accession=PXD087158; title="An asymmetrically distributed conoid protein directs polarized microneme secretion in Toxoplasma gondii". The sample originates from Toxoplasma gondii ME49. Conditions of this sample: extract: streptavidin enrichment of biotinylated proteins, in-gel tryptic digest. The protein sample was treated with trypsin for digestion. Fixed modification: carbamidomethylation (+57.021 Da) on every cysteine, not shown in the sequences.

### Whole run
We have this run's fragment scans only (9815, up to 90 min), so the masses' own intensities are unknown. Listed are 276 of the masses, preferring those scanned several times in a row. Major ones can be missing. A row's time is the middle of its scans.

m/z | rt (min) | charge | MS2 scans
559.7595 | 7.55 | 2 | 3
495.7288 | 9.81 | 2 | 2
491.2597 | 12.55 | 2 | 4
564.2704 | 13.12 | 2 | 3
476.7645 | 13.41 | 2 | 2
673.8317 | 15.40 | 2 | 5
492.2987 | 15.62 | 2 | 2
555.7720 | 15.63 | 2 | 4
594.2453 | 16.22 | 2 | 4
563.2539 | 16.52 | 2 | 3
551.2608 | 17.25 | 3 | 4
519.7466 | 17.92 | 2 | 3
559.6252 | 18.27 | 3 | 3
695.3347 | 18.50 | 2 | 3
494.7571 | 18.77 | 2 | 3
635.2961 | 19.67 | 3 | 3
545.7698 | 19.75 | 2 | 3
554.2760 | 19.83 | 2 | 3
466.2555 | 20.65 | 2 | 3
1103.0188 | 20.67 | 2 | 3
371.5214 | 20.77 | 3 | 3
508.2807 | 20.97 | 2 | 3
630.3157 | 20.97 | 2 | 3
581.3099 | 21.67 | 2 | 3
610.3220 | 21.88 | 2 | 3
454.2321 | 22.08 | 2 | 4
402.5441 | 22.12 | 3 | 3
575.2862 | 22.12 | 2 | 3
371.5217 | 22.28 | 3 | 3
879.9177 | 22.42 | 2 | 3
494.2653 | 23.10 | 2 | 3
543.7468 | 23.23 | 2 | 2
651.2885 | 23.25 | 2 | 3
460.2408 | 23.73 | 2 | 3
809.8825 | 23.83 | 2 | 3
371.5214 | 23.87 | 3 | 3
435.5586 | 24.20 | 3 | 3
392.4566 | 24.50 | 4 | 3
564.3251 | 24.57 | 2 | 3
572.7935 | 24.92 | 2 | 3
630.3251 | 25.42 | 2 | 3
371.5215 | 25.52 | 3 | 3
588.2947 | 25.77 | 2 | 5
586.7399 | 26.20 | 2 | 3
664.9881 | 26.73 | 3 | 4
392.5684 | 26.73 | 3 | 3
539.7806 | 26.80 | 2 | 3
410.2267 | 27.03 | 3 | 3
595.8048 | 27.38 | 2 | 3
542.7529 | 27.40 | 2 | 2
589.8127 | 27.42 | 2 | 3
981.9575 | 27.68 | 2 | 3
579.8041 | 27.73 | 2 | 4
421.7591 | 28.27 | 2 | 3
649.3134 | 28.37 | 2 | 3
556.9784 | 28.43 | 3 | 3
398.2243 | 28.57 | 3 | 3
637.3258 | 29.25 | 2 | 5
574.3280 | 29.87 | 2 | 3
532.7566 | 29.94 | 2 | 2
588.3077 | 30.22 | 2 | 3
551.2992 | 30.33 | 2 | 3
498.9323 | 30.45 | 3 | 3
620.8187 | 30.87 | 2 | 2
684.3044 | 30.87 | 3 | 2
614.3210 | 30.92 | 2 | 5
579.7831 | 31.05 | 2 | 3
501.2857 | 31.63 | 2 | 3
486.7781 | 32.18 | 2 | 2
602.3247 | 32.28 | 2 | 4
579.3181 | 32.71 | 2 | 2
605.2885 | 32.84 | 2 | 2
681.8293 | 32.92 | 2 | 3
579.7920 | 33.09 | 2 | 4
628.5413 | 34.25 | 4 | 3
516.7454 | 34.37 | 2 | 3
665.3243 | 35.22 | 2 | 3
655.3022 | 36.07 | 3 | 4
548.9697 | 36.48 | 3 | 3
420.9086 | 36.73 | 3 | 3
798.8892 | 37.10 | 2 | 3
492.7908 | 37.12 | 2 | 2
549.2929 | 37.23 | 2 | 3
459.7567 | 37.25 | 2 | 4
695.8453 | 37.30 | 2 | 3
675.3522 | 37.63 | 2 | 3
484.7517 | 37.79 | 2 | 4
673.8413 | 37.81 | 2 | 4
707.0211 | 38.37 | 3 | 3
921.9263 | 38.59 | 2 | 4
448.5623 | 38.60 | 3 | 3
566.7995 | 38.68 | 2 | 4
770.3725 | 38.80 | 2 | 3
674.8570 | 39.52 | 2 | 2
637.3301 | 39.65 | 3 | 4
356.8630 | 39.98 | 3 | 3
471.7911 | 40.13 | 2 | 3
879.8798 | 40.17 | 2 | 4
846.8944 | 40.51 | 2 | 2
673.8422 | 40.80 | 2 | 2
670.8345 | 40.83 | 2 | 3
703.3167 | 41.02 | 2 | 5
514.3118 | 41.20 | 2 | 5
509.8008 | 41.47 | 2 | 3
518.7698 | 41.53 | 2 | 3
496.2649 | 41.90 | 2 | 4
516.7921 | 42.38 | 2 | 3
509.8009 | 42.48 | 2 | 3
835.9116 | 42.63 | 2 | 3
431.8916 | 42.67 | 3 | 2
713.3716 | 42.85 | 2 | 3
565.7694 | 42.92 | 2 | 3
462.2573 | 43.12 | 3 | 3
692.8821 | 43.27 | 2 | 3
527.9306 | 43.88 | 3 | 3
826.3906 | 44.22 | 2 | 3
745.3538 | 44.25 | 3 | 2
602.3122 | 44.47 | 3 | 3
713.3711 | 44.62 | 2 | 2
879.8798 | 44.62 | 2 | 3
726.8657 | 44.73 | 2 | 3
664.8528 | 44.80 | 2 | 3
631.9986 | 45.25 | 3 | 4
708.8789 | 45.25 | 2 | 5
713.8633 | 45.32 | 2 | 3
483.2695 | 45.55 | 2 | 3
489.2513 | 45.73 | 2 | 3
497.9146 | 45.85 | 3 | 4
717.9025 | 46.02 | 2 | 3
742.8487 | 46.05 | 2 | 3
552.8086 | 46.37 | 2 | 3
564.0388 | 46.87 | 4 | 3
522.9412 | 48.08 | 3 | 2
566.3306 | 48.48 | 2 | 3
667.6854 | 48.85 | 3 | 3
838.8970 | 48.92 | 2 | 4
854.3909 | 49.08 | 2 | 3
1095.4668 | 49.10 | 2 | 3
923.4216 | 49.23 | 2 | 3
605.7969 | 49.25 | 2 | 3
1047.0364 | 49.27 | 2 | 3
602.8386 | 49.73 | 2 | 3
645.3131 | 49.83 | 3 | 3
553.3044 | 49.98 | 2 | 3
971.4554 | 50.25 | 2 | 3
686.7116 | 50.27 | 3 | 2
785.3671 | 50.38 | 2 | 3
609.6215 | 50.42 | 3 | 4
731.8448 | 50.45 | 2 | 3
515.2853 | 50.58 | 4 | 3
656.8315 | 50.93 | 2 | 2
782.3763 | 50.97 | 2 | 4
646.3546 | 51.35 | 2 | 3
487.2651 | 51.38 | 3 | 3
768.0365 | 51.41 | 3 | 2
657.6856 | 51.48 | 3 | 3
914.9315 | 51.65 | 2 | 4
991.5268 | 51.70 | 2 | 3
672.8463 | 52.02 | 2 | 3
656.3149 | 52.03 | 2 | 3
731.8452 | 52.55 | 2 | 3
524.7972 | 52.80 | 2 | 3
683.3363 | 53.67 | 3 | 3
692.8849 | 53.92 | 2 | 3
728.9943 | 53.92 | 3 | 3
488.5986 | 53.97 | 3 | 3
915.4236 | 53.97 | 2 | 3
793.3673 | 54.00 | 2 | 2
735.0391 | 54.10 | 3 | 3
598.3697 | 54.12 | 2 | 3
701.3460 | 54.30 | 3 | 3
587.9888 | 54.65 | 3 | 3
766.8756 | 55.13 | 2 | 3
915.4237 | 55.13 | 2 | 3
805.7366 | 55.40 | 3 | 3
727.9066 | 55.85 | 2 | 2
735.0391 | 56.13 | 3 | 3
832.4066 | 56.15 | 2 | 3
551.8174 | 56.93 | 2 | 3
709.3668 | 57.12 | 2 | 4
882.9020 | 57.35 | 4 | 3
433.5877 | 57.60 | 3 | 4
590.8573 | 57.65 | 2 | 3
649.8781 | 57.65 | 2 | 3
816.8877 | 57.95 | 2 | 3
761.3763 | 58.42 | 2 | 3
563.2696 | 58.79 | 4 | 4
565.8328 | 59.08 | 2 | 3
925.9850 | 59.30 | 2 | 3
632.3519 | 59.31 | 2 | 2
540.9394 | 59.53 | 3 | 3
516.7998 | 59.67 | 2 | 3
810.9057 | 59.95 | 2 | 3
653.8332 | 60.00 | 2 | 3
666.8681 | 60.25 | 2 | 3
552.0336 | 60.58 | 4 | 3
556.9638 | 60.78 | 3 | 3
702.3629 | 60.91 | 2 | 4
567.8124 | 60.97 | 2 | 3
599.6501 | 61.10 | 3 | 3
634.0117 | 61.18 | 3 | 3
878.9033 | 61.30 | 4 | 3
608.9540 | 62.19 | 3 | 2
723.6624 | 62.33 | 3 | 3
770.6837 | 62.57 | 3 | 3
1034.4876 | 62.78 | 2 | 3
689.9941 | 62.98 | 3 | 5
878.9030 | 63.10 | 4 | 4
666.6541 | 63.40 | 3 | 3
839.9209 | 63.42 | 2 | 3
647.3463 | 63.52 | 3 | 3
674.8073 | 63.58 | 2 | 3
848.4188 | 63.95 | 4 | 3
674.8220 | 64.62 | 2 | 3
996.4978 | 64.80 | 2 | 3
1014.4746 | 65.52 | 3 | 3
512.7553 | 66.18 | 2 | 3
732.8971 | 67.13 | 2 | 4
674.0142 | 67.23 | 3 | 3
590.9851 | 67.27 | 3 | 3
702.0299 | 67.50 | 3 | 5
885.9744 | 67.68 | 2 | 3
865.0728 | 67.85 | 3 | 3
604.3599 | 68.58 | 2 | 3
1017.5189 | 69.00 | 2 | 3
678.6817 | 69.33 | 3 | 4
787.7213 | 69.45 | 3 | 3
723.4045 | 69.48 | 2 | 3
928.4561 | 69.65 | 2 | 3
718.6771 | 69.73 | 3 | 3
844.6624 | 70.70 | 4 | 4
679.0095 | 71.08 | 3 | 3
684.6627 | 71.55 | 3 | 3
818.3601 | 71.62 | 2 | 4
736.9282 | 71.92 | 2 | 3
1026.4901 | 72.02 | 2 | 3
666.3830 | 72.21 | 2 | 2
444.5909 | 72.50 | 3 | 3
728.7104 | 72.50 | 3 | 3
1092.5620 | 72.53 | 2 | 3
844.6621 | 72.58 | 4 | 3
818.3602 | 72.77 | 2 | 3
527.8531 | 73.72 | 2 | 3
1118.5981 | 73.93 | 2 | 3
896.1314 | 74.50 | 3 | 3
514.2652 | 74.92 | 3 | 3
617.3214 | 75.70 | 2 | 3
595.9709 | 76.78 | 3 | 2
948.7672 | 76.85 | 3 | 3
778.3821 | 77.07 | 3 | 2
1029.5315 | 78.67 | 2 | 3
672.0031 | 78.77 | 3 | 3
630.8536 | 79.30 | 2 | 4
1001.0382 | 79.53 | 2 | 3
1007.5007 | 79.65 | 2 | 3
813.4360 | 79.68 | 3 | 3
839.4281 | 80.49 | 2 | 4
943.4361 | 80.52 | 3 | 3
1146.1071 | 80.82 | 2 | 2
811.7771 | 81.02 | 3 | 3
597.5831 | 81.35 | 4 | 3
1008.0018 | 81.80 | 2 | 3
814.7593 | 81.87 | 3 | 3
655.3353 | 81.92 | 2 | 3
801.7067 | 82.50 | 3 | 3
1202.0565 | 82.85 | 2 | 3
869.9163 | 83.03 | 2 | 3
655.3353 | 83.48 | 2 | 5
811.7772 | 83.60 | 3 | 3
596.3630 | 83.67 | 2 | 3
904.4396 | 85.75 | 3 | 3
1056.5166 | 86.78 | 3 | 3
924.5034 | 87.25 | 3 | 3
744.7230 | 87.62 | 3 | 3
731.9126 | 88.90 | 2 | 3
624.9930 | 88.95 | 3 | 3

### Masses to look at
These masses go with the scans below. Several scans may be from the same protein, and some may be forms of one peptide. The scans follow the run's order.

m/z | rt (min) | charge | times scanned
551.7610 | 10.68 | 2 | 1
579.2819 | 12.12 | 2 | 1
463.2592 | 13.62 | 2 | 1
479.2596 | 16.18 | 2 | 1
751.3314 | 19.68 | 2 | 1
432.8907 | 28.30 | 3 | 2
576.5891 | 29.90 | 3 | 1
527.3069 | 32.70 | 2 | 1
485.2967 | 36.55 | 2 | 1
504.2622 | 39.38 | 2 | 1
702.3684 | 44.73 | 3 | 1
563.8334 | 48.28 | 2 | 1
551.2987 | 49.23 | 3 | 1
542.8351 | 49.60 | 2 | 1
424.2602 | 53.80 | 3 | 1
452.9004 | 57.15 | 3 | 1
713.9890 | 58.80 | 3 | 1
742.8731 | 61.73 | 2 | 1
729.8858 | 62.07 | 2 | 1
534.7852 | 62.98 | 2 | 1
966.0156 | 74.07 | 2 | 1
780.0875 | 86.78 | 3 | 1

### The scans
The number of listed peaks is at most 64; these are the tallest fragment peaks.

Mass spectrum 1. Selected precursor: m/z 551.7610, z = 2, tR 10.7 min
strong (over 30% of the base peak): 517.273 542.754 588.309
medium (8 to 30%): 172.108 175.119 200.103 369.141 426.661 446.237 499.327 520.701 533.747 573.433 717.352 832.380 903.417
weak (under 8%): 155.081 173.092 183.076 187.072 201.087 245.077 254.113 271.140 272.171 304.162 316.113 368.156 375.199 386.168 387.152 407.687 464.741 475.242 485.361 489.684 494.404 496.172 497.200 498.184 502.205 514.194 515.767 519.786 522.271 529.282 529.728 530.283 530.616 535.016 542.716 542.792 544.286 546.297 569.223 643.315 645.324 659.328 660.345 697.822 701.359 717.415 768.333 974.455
What each peak is: {"175.119": "y1 +R", "304.162": "y2 +E", "375.199": "y3 +A", "446.237": "y4 +A", "517.273": "y5 +A", "588.309": "y6 +A", "717.352": "y7 +E", "832.380": "y8 +D", "903.417": "y9 +A", "974.455": "y10 +A", "200.103": "b2 +QA", "271.140": "b3 +A", "386.168": "b4 +D", "407.687": "y8-18^2", "183.076": "b2-17", "254.113": "b3-17", "368.156": "b4-18", "369.141": "b4-17", "497.200": "b5-18", "498.184": "b5-17", "569.223": "b6-17", "172.108": "a2", "542.754": "precursor-18^2", "173.092": "internal EA-28", "187.072": "internal AD", "201.087": "internal EA", "245.077": "internal DE", "316.113": "internal ADE", "387.152": "internal AADE"}
Plausible peptides:
1. QAADEAAAAER (confident, 99%)
Source protein: Protein kinase (Incomplete catalytic triad) (TGME49_236620, S8EWA2)

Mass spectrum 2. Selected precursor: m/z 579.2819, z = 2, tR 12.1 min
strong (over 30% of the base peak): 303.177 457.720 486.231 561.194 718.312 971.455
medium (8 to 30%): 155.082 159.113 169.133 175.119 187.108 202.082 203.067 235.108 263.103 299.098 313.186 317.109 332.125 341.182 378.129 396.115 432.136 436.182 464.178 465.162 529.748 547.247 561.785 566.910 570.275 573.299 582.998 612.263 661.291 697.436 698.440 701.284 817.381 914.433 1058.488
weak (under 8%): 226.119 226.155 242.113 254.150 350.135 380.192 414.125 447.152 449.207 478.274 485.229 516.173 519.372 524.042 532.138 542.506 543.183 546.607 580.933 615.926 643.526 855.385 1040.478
What each peak is: {"175.119": "y1 +R", "303.177": "y2 +Q", "547.247": "y4 +ED", "661.291": "y5 +N", "718.312": "y6 +G", "817.381": "y7 +V", "914.433": "y8 +P", "457.720": "y8^2", "971.455": "y9 +G", "486.231": "y9^2", "1058.488": "y10 +S", "529.748": "y10^2", "187.108": "b2 +VS", "341.182": "b4 +GP", "855.385": "b9", "701.284": "y6-17", "449.207": "y8-17^2", "1040.478": "y10-18", "226.119": "b3-18", "159.113": "a2", "313.186": "a4", "570.275": "precursor-18^2", "155.082": "internal GP", "242.113": "internal SGP", "254.150": "internal GPV", "612.263": "internal PVGNED"}
Plausible peptides:
1. VSGPVGNEDQR (confident, 99%)
Source protein: ADA2-A transcriptional co-activator SAGA component (TGME49_217050, A0A125YNL9)

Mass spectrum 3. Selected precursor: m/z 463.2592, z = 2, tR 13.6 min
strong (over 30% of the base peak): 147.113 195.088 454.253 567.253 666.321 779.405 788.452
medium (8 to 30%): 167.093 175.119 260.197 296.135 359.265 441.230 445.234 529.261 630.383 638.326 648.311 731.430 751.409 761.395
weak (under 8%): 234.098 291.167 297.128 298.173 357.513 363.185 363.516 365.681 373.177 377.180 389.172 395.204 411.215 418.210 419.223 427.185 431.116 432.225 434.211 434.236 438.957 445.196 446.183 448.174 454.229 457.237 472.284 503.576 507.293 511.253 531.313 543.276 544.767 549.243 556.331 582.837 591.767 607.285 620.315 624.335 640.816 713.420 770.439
What each peak is: {"147.113": "y1 +K", "260.197": "y2 +I", "359.265": "y3 +V", "531.313": "y5 +GD", "630.383": "y6 +V", "731.430": "y7 +T", "788.452": "y8 +G", "195.088": "b2 +HG", "296.135": "b3 +T", "395.204": "b4 +V", "567.253": "b6 +GD", "666.321": "b7 +V", "779.405": "b8 +I", "713.420": "y7-18", "770.439": "y8-18", "434.211": "b5-18", "549.243": "b6-18", "648.311": "b7-18", "761.395": "b8-18", "167.093": "a2", "638.326": "a7", "751.409": "a8", "454.253": "precursor-18^2"}
Plausible peptides:
1. HGTVGDVIK (confident, 99%)
Source protein: Protein kinase (Incomplete catalytic triad) (TGME49_236620, S8EWA2)

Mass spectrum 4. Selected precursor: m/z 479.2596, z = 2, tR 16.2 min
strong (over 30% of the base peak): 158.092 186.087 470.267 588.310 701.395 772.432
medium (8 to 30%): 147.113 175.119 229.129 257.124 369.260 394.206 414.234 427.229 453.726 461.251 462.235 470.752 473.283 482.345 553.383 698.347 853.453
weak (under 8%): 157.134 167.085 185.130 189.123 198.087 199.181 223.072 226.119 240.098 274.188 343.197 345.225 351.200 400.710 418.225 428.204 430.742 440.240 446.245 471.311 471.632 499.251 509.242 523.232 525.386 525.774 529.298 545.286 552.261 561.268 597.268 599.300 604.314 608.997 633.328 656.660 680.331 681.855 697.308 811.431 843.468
What each peak is: {"175.119": "y1 +R", "274.188": "y2 +V", "345.225": "y3 +A", "473.283": "y4 +Q", "588.310": "y5 +D", "701.395": "y6 +I", "351.200": "y6^2", "772.432": "y7 +A", "843.468": "y8 +A", "186.087": "b2 +NA", "257.124": "b3 +A", "240.098": "b3-17", "158.092": "a2", "229.129": "a3", "157.134": "internal AI-28", "185.130": "internal AI"}
Plausible peptides:
1. NAAIDQAVR (confident, 99%)
Source protein: Pre-mRNA splicing factor (TGME49_204120, S8GNB2)

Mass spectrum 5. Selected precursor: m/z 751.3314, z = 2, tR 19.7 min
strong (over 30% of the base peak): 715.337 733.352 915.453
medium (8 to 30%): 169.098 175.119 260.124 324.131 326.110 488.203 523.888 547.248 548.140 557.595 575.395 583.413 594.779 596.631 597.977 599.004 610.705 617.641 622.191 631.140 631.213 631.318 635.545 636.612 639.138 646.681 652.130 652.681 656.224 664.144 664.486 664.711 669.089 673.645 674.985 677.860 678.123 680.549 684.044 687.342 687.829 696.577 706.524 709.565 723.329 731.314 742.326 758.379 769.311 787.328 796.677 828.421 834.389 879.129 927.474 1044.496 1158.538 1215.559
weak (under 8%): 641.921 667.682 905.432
What each peak is: {"175.119": "y1 +R", "547.248": "y5", "715.337": "y7 +PA", "828.421": "y8 +L", "915.453": "y9 +S", "1044.496": "y10 +E", "1158.538": "y12 +GG", "1215.559": "y13 +G", "787.328": "b10", "326.110": "b5-18", "656.224": "b9-18", "769.311": "b10-18", "742.326": "precursor-18^2"}
Plausible peptides:
1. GGDGGGGESLPAGEADR (confident, 99%)
Source protein: Pre-mRNA splicing factor (TGME49_204120, S8GNB2)

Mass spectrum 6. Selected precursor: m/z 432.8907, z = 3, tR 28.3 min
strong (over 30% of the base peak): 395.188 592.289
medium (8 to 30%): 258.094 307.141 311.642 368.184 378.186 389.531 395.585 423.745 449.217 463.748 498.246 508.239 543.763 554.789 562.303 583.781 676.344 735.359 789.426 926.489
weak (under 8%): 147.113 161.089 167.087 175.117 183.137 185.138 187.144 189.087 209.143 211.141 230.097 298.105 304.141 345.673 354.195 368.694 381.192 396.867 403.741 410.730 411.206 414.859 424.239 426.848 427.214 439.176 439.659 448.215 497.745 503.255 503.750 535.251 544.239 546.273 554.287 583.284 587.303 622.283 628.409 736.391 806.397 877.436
What each peak is: {"147.113": "y1 +K", "307.141": "y2 +C", "449.217": "y4 +AA", "562.303": "y5 +L", "676.344": "y6 +N", "789.426": "y7 +L", "926.489": "y8 +H", "463.748": "y8^2", "543.763": "y9^2 +C", "592.289": "y10^2 +P", "211.141": "b2 +LP", "508.239": "b4 +CH", "735.359": "b6 +LN", "368.184": "b6^2", "535.251": "y9-17^2", "583.781": "y10-17^2", "427.214": "precursor-17^3"}
Plausible peptides:
1. LPCHLNLAACK (confident, 99%)
Source protein: Tetratricopeptide repeat-containing protein (TGME49_229490, S8GB91)

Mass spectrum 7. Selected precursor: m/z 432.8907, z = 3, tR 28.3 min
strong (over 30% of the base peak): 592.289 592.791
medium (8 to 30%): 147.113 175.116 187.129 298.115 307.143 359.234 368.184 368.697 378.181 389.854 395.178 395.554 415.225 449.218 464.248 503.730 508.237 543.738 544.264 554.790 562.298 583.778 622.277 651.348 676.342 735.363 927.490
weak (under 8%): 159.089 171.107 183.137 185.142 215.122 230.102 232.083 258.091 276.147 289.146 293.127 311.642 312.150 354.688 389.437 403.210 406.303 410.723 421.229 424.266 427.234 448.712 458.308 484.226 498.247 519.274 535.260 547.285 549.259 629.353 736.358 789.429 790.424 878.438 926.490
Same precursor as scan 6 and at about the same time. Recurring here: that scan's y1, y2, y4, y5, y6, y7, y8 and y10^2.
What each peak is: {"147.113": "y1 +K", "307.143": "y2 +C", "378.181": "y3 +A", "449.218": "y4 +A", "562.298": "y5 +L", "676.342": "y6 +N", "789.429": "y7 +L", "926.490": "y8 +H", "592.289": "y10^2 +PC", "508.237": "b4", "735.363": "b6 +LN", "368.184": "b6^2", "583.778": "y10-17^2", "622.277": "internal PCHLN"}
Plausible peptides:
1. LPCHLNLAACK (confident, 99%)
Source protein: Tetratricopeptide repeat-containing protein (TGME49_229490, S8GB91)

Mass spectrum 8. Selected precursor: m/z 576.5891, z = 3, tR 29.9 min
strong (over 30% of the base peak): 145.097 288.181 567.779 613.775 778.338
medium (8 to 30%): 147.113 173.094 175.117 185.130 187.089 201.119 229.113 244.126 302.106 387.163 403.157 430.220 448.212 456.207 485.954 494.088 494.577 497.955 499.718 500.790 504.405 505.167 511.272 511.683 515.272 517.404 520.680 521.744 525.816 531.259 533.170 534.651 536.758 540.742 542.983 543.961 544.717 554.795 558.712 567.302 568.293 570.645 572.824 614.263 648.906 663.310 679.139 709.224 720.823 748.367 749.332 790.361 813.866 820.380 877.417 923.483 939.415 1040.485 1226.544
What each peak is: {"175.117": "y1 +R", "748.367": "y6", "877.417": "y7 +E", "1040.485": "y8 +Y", "1226.544": "y10 +GE", "613.775": "y10^2", "663.310": "y11^2 +V", "720.823": "y12^2 +D", "778.338": "y13^2 +D", "173.094": "b2 +TA", "430.220": "y3-18", "145.097": "a2"}
Plausible peptides:
1. TADDVGEYEGDKSWR (confident, 99%)
Source protein: ADA2-A transcriptional co-activator SAGA component (TGME49_217050, A0A125YNL9)

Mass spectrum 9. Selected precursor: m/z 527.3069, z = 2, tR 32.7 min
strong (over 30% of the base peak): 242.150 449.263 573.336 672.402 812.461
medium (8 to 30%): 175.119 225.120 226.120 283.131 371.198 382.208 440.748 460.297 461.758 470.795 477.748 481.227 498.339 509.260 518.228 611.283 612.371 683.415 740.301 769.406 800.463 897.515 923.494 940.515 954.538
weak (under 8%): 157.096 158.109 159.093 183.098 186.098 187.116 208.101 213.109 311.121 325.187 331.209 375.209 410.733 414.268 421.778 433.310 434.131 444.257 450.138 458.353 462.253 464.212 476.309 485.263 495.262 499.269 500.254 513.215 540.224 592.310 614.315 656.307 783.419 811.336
What each peak is: {"175.119": "y1 +R", "498.339": "y4 +PLL", "612.371": "y5 +N", "683.415": "y6 +A", "812.461": "y7 +E", "940.515": "y8 +Q", "242.150": "b2 +IQ", "371.198": "b3 +E", "923.494": "y8-17", "461.758": "y8-18^2", "462.253": "y8-17^2", "225.120": "b2-17", "325.187": "internal NPL"}
Plausible peptides:
1. IQEANPLLR (probable, 95%)
Source protein: Pre-mRNA splicing factor (TGME49_204120, S8GNB2)

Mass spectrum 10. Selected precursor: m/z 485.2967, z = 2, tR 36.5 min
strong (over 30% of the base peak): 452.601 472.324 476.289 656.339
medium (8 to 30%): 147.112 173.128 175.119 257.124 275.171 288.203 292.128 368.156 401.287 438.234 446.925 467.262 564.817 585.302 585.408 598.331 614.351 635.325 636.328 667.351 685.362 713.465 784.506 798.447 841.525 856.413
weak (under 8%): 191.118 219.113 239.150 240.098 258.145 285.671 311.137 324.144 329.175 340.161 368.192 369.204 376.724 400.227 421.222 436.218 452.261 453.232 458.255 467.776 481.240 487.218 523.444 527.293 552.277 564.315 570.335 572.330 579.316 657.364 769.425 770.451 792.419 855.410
What each peak is: {"175.119": "y1 +R", "288.203": "y2 +L", "401.287": "y3 +I", "472.324": "y4 +A", "585.408": "y5 +L", "713.465": "y6 +Q", "784.506": "y7 +A", "841.525": "y8 +G", "257.124": "b3 +QGA", "240.098": "b3-17", "368.156": "b4-17", "481.240": "b5-17", "552.277": "b6-17", "476.289": "precursor-18^2"}
Plausible peptides:
1. QGAQLAILR (confident, 99%)
Source protein: Proteophosphoglycan PPG1 (PPG1, A0A125YQC7)

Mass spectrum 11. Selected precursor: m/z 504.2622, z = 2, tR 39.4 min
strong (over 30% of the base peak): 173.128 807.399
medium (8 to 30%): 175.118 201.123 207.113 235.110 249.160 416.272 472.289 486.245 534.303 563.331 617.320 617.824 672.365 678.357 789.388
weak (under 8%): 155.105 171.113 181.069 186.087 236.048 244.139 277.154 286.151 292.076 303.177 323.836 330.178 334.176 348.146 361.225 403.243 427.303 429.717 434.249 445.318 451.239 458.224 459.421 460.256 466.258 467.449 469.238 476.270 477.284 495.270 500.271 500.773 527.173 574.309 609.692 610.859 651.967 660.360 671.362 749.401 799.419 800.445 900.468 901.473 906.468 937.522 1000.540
What each peak is: {"175.118": "y1 +R", "303.177": "y2 +Q", "563.331": "y4 +FL", "678.357": "y5 +D", "807.399": "y6 +E", "906.468": "y7 +V", "201.123": "b2 +TV", "286.151": "y2-17", "789.388": "y6-18", "173.128": "a2"}
Plausible peptides:
1. TVEDFLQR (confident, 99%)
Source protein: Pre-mRNA splicing factor (TGME49_204120, S8GNB2)

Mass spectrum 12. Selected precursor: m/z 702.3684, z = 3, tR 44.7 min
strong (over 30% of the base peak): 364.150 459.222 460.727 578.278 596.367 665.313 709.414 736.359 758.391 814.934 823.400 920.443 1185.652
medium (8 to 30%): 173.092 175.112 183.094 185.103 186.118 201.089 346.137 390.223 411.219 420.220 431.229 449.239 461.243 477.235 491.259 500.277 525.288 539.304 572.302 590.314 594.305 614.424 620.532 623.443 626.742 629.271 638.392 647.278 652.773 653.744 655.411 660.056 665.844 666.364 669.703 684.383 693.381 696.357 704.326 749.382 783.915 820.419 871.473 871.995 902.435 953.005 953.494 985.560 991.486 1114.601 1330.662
What each peak is: {"420.220": "y4", "491.259": "y5 +A", "665.313": "y7 +SS", "736.359": "y8 +A", "823.400": "y9 +S", "920.443": "y10 +P", "460.727": "y10^2", "991.486": "y11 +A", "1330.662": "y14 +PLE", "665.844": "y14^2", "758.391": "y16^2 +GK", "814.934": "y17^2 +L", "871.473": "y18^2 +L", "953.005": "y19^2 +Y", "201.089": "b2 +EA", "364.150": "b3 +Y", "477.235": "b4 +L", "590.314": "b5 +L", "985.560": "b9", "1114.601": "b10 +E", "1185.652": "b11 +A", "902.435": "y10-18", "749.382": "y16-18^2", "346.137": "b3-18", "459.222": "b4-18", "572.302": "b5-18", "173.092": "a2", "449.239": "a4", "696.357": "precursor-18^3"}
Plausible peptides:
1. EAYLLGKPLEAPSASSASASR (confident, 99%)
Source protein: Pre-mRNA splicing factor (TGME49_204120, S8GNB2)

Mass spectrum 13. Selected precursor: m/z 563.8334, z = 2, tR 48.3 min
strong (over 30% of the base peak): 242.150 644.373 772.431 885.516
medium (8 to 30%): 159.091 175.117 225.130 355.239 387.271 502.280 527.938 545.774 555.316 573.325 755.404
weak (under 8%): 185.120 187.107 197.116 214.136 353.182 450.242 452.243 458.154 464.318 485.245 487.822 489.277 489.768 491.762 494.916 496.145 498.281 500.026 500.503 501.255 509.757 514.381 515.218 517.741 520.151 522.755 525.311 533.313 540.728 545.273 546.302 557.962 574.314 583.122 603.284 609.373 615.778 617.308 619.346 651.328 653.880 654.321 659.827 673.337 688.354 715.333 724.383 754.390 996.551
What each peak is: {"175.117": "y1 +R", "387.271": "y3 +VL", "644.373": "y6 +AAD", "772.431": "y7 +Q", "885.516": "y8 +L", "242.150": "b2 +LQ", "755.404": "y7-17", "996.551": "y9-17", "498.281": "y9-18^2", "555.316": "precursor-17^2"}
Plausible peptides:
1. LQLQAADVLR (confident, 99%)
Source protein: Protein kinase (Incomplete catalytic triad) (TGME49_236620, S8EWA2)

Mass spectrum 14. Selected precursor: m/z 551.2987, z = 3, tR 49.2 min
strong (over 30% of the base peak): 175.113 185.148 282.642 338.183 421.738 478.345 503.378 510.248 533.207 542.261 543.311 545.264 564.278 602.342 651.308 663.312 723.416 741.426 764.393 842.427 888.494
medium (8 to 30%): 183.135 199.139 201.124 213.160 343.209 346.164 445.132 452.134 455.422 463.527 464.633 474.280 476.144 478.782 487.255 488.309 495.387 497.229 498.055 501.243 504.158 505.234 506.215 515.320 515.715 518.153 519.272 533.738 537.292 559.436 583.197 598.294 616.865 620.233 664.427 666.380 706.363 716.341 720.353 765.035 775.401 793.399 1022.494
What each peak is: {"338.183": "y2 +YR", "564.278": "y4 +PE", "282.642": "y4^2", "651.308": "y5 +S", "764.393": "y6 +L", "741.426": "b7", "888.494": "b8 +F", "723.416": "b7-18"}
Plausible peptides:
1. RLSSVPTFLSPEYR (probable, 90%)
Source protein: Protein kinase (Incomplete catalytic triad) (TGME49_236620, S8EWA2)

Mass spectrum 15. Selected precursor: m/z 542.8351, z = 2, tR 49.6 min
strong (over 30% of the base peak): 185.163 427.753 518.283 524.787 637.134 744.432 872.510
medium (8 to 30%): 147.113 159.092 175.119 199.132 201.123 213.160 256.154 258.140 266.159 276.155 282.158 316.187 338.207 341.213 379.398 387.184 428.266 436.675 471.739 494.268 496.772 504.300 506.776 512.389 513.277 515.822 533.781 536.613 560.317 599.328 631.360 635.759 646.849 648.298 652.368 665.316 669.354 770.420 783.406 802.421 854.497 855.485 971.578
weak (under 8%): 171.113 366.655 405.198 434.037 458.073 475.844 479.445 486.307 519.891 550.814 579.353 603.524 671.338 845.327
What each peak is: {"147.113": "y1 +K", "276.155": "y2 +E", "405.198": "y3 +E", "518.283": "y4 +I", "316.187": "y5^2 +L", "872.510": "y7 +QL", "971.578": "y8 +V", "213.160": "b2 +LV", "387.184": "y3-18", "854.497": "y7-18", "855.485": "y7-17", "427.753": "y7-18^2", "185.163": "a2"}
Plausible peptides:
1. LVQLLIEEK (confident, 99%)
Source protein: ADA2-A transcriptional co-activator SAGA component (TGME49_217050, A0A125YNL9)

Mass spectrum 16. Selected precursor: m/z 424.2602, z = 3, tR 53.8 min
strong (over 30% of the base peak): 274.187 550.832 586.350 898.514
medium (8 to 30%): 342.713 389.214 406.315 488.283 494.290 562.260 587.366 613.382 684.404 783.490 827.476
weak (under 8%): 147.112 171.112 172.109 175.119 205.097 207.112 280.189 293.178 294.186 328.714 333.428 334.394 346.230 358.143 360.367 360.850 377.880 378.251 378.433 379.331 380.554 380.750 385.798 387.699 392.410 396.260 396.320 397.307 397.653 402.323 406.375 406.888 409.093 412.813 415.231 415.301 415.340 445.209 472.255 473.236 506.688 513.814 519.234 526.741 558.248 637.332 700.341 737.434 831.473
What each peak is: {"175.119": "y1 +R", "274.187": "y2 +V", "389.214": "y3 +D", "488.283": "y4 +V", "684.404": "y6 +PV", "831.473": "y7 +F", "494.290": "y8^2 +R", "550.832": "y9^2 +L", "586.350": "y10^2 +A", "171.112": "b2 +VA", "587.366": "b5 +LRF", "294.186": "b5^2", "342.713": "b6^2 +P", "783.490": "b7 +V"}
Plausible peptides:
1. VALRFPVVDVR (confident, 99%)
Source protein: Rhoptry kinase family protein ROP11 (Incomplete catalytic triad) (ROP11, S8G6C2)

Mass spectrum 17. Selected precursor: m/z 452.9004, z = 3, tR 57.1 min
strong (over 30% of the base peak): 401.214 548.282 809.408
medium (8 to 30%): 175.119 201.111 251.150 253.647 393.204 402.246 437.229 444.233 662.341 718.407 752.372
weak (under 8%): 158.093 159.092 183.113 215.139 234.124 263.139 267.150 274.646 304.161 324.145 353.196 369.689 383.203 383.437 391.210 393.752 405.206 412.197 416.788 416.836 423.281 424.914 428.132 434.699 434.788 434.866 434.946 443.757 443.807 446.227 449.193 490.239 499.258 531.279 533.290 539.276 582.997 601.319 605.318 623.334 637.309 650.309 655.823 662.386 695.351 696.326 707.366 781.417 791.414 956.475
What each peak is: {"175.119": "y1 +R", "304.161": "y2 +E", "401.214": "y3 +P", "201.111": "y3^2", "548.282": "y4 +F", "274.646": "y4^2", "695.351": "y5 +F", "752.372": "y6 +G", "251.150": "b2 +IH", "437.229": "b3 +W", "605.318": "b5 +PA", "662.341": "b6 +G", "809.408": "b7 +F", "405.206": "b7^2", "956.475": "b8 +F", "158.093": "y1-17", "383.203": "y3-18", "781.417": "a7", "324.145": "internal HW", "412.197": "internal WPAG", "159.092": "immonium W"}
Plausible peptides:
1. IHWPAGFFPER (confident, 99%)
Source protein: Protein kinase (Incomplete catalytic triad) (TGME49_236620, S8EWA2)

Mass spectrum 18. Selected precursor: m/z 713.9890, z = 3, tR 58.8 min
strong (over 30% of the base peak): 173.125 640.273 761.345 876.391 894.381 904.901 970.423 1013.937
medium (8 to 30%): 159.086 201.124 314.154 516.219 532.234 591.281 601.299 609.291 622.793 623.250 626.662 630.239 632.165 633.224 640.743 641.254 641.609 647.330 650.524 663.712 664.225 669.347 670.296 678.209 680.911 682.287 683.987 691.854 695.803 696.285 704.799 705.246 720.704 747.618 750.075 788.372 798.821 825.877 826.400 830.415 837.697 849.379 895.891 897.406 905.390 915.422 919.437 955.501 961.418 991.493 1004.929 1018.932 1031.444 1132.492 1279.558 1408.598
What each peak is: {"894.381": "y8", "1031.444": "y9 +H", "516.219": "y9^2", "1132.492": "y10 +T", "1279.558": "y11 +F", "1408.598": "y12 +E", "704.799": "y12^2", "761.345": "y13^2 +L", "876.391": "y15^2 +TE", "904.901": "y16^2 +G", "970.423": "y17^2 +M", "1013.937": "y18^2 +S", "201.124": "b2 +LS", "695.803": "y12-18^2", "696.285": "y12-17^2", "895.891": "y16-18^2", "961.418": "y17-18^2", "1004.929": "y18-18^2", "314.154": "b3-18", "173.125": "a2"}
Plausible peptides:
1. LSMGTELEFTHPDMSSAMR (confident, 99%)
Source protein: Eukaryotic porin, putative (TGME49_218280, A0A125YIH2)

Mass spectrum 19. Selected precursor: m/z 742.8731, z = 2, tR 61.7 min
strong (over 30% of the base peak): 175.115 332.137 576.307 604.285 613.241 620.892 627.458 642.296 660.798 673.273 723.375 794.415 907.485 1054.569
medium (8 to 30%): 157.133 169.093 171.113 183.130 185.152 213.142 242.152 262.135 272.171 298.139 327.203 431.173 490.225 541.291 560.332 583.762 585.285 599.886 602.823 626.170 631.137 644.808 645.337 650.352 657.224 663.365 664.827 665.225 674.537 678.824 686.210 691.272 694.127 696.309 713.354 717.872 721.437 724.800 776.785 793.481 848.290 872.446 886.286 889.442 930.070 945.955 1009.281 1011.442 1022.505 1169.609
What each peak is: {"175.115": "y1 +R", "576.307": "y6", "723.375": "y7 +F", "794.415": "y8 +A", "907.485": "y9 +L", "1054.569": "y10 +F", "1169.609": "y11 +D", "431.173": "b4", "169.093": "b2-18", "298.139": "b3-18"}
Plausible peptides:
1. VSEDFLAFSAGVSR (probable, 90%)
Source protein: Proteophosphoglycan PPG1 (PPG1, A0A125YQC7)

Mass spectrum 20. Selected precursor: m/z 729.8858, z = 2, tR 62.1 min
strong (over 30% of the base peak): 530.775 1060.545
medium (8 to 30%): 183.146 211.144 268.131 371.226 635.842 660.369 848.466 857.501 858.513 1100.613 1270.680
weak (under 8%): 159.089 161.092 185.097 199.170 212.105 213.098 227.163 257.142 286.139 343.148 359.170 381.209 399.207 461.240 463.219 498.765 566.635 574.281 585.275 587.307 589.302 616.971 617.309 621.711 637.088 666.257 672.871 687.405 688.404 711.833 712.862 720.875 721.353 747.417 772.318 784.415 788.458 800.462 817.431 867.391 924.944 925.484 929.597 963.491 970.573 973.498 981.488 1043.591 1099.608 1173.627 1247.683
What each peak is: {"747.417": "y7", "848.466": "y8 +T", "963.491": "y9 +D", "1060.545": "y10 +P", "530.775": "y10^2", "1173.627": "y11 +L", "1270.680": "y12 +P", "635.842": "y12^2", "286.139": "b3 +TSP", "268.131": "b3-18", "381.209": "b4-18", "161.092": "a2", "720.875": "precursor-18^2", "211.144": "internal PL"}
Plausible peptides:
1. TSPLPDTSALLMGR (probable, 90%)
Source protein: ADA2-A transcriptional co-activator SAGA component (TGME49_217050, A0A125YNL9)

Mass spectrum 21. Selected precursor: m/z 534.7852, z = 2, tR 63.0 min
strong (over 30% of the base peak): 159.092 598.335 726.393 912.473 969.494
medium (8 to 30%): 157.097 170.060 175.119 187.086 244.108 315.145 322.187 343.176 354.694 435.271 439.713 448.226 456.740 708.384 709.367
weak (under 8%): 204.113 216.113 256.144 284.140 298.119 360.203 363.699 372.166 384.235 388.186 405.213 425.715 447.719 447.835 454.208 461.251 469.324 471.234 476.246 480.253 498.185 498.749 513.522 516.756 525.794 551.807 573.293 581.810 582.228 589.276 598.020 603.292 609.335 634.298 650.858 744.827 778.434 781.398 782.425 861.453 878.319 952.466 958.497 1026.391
What each peak is: {"175.119": "y1 +R", "322.187": "y2 +F", "435.271": "y3 +L", "598.335": "y4 +Y", "726.393": "y5 +Q", "363.699": "y5^2", "912.473": "y6 +W", "456.740": "y6^2", "969.494": "y7 +G", "157.097": "b2 +VG", "343.176": "b3 +W", "471.234": "b4 +Q", "634.298": "b5 +Y", "709.367": "y5-17", "448.226": "y6-17^2", "952.466": "y7-17", "454.208": "b4-17", "216.113": "internal GW-28", "244.108": "internal GW", "315.145": "internal WQ", "372.166": "internal GWQ", "405.213": "internal QYL", "159.092": "immonium W"}
Plausible peptides:
1. VGWQYLFR (confident, 99%)
Source protein: Eukaryotic porin, putative (TGME49_218280, A0A125YIH2)

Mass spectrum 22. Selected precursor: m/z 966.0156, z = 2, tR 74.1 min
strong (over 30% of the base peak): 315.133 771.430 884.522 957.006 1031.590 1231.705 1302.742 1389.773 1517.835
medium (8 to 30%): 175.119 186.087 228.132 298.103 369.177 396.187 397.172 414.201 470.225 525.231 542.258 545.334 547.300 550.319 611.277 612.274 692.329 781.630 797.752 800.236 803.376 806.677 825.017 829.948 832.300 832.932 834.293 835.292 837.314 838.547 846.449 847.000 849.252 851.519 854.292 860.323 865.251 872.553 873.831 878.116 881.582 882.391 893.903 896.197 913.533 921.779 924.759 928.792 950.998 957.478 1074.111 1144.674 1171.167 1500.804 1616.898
What each peak is: {"175.119": "y1 +R", "545.334": "y5", "771.430": "y7 +PE", "884.522": "y8 +L", "1031.590": "y9 +F", "1144.674": "y10 +L", "1231.705": "y11 +S", "1302.742": "y12 +A", "1389.773": "y13 +S", "1517.835": "y14 +Q", "1616.898": "y15 +V", "186.087": "b2 +QG", "315.133": "b3 +E", "414.201": "b4 +V", "542.258": "b5 +Q", "1500.804": "y14-17", "298.103": "b3-17", "396.187": "b4-18", "397.172": "b4-17", "525.231": "b5-17", "611.277": "b6-18", "957.006": "precursor-18^2", "228.132": "internal VQ"}
Plausible peptides:
1. QGEVQSASLFLPEGSLLR (confident, 99%)
Source protein: Pre-mRNA splicing factor (TGME49_204120, S8GNB2)

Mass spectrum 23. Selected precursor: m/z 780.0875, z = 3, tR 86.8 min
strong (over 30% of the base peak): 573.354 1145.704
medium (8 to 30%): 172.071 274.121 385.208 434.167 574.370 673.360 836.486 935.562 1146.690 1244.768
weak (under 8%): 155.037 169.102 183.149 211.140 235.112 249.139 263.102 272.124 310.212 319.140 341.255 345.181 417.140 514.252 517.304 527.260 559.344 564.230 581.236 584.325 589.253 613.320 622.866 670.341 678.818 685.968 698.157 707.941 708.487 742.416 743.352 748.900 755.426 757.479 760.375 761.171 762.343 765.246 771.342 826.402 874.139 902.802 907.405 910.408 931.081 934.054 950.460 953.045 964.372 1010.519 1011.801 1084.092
What each peak is: {"574.370": "y5", "935.562": "y8 +VYV", "1145.704": "y10 +PI", "573.354": "y10^2", "1244.768": "y11 +V", "707.941": "y13^2 +GL", "757.479": "y14^2 +V", "953.045": "y17^2 +FED", "1084.092": "y19^2 +FD", "172.071": "b2 +GN", "319.140": "b3 +F", "434.167": "b4 +D", "581.236": "b5 +F", "417.140": "b4-17", "964.372": "b9-17", "263.102": "internal FD", "272.124": "internal DVG", "310.212": "internal LVP", "385.208": "internal DVGL"}
Plausible peptides:
1. GNFDFEDVGLVPIVYVGTIKR (confident, 99%)
Source protein: Protein kinase (Incomplete catalytic triad) (TGME49_236620, S8EWA2)

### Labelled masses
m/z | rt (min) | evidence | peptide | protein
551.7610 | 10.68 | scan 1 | QAADEAAAAER | Protein kinase (Incomplete catalytic triad) (S8EWA2)
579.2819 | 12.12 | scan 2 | VSGPVGNEDQR | ADA2-A transcriptional co-activator SAGA component (A0A125YNL9)
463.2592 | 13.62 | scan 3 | HGTVGDVIK | Protein kinase (Incomplete catalytic triad) (S8EWA2)
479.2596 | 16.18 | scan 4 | NAAIDQAVR | Pre-mRNA splicing factor (S8GNB2)
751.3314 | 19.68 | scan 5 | GGDGGGGESLPAGEADR | Pre-mRNA splicing factor (S8GNB2)
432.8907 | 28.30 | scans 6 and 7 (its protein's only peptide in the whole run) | LPCHLNLAACK | Tetratricopeptide repeat-containing protein (S8GB91) (rests on one peptide)
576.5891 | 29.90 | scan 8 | TADDVGEYEGDKSWR | ADA2-A transcriptional co-activator SAGA component (A0A125YNL9)
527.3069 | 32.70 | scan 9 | IQEANPLLR | Pre-mRNA splicing factor (S8GNB2)
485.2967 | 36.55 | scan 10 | QGAQLAILR | PPG1
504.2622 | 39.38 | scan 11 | TVEDFLQR | Pre-mRNA splicing factor (S8GNB2)
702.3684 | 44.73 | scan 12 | EAYLLGKPLEAPSASSASASR | Pre-mRNA splicing factor (S8GNB2)
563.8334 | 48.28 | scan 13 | LQLQAADVLR | Protein kinase (Incomplete catalytic triad) (S8EWA2)
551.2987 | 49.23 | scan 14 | RLSSVPTFLSPEYR | Protein kinase (Incomplete catalytic triad) (S8EWA2)
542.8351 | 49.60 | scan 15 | LVQLLIEEK | ADA2-A transcriptional co-activator SAGA component (A0A125YNL9)
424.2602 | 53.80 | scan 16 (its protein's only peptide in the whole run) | VALRFPVVDVR | ROP11 (rests on one peptide)
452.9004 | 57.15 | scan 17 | IHWPAGFFPER | Protein kinase (Incomplete catalytic triad) (S8EWA2)
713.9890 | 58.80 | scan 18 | LSMGTELEFTHPDMSSAMR | Eukaryotic porin, putative (A0A125YIH2)
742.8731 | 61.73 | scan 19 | VSEDFLAFSAGVSR | PPG1
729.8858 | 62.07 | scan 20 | TSPLPDTSALLMGR | ADA2-A transcriptional co-activator SAGA component (A0A125YNL9)
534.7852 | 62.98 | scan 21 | VGWQYLFR | Eukaryotic porin, putative (A0A125YIH2)
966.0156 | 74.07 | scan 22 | QGEVQSASLFLPEGSLLR | Pre-mRNA splicing factor (S8GNB2)
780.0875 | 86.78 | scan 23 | GNFDFEDVGLVPIVYVGTIKR | Protein kinase (Incomplete catalytic triad) (S8EWA2)

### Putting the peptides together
- Scans 1, 3, 13, 14, 17 and 23: 6 peptides of Protein kinase (Incomplete catalytic triad) (TGME49_236620, S8EWA2). These scans cover residues 20-30, 178-188, 267-287, 307-315, 390-403 and 498-507 of its 556 residues.
- Scans 2, 8, 15 and 20: 4 peptides of ADA2-A transcriptional co-activator SAGA component (TGME49_217050, A0A125YNL9). These scans cover residues 446-456, 643-656, 825-833 and 852-866 of its 1203 residues.
- Scans 4, 5, 9, 11, 12 and 22: 6 peptides of Pre-mRNA splicing factor (TGME49_204120, S8GNB2). These scans cover residues 25-41, 95-115, 129-146, 173-181, 481-489 and 572-579 of its 601 residues.
- Scans 10 and 19: 2 peptides of Proteophosphoglycan PPG1 (PPG1, A0A125YQC7). These scans cover residues 283-296 and 1002-1010 of its 1522 residues.
- Scans 18 and 21: 2 peptides of Eukaryotic porin, putative (TGME49_218280, A0A125YIH2). These scans cover residues 382-408 of its 466 residues.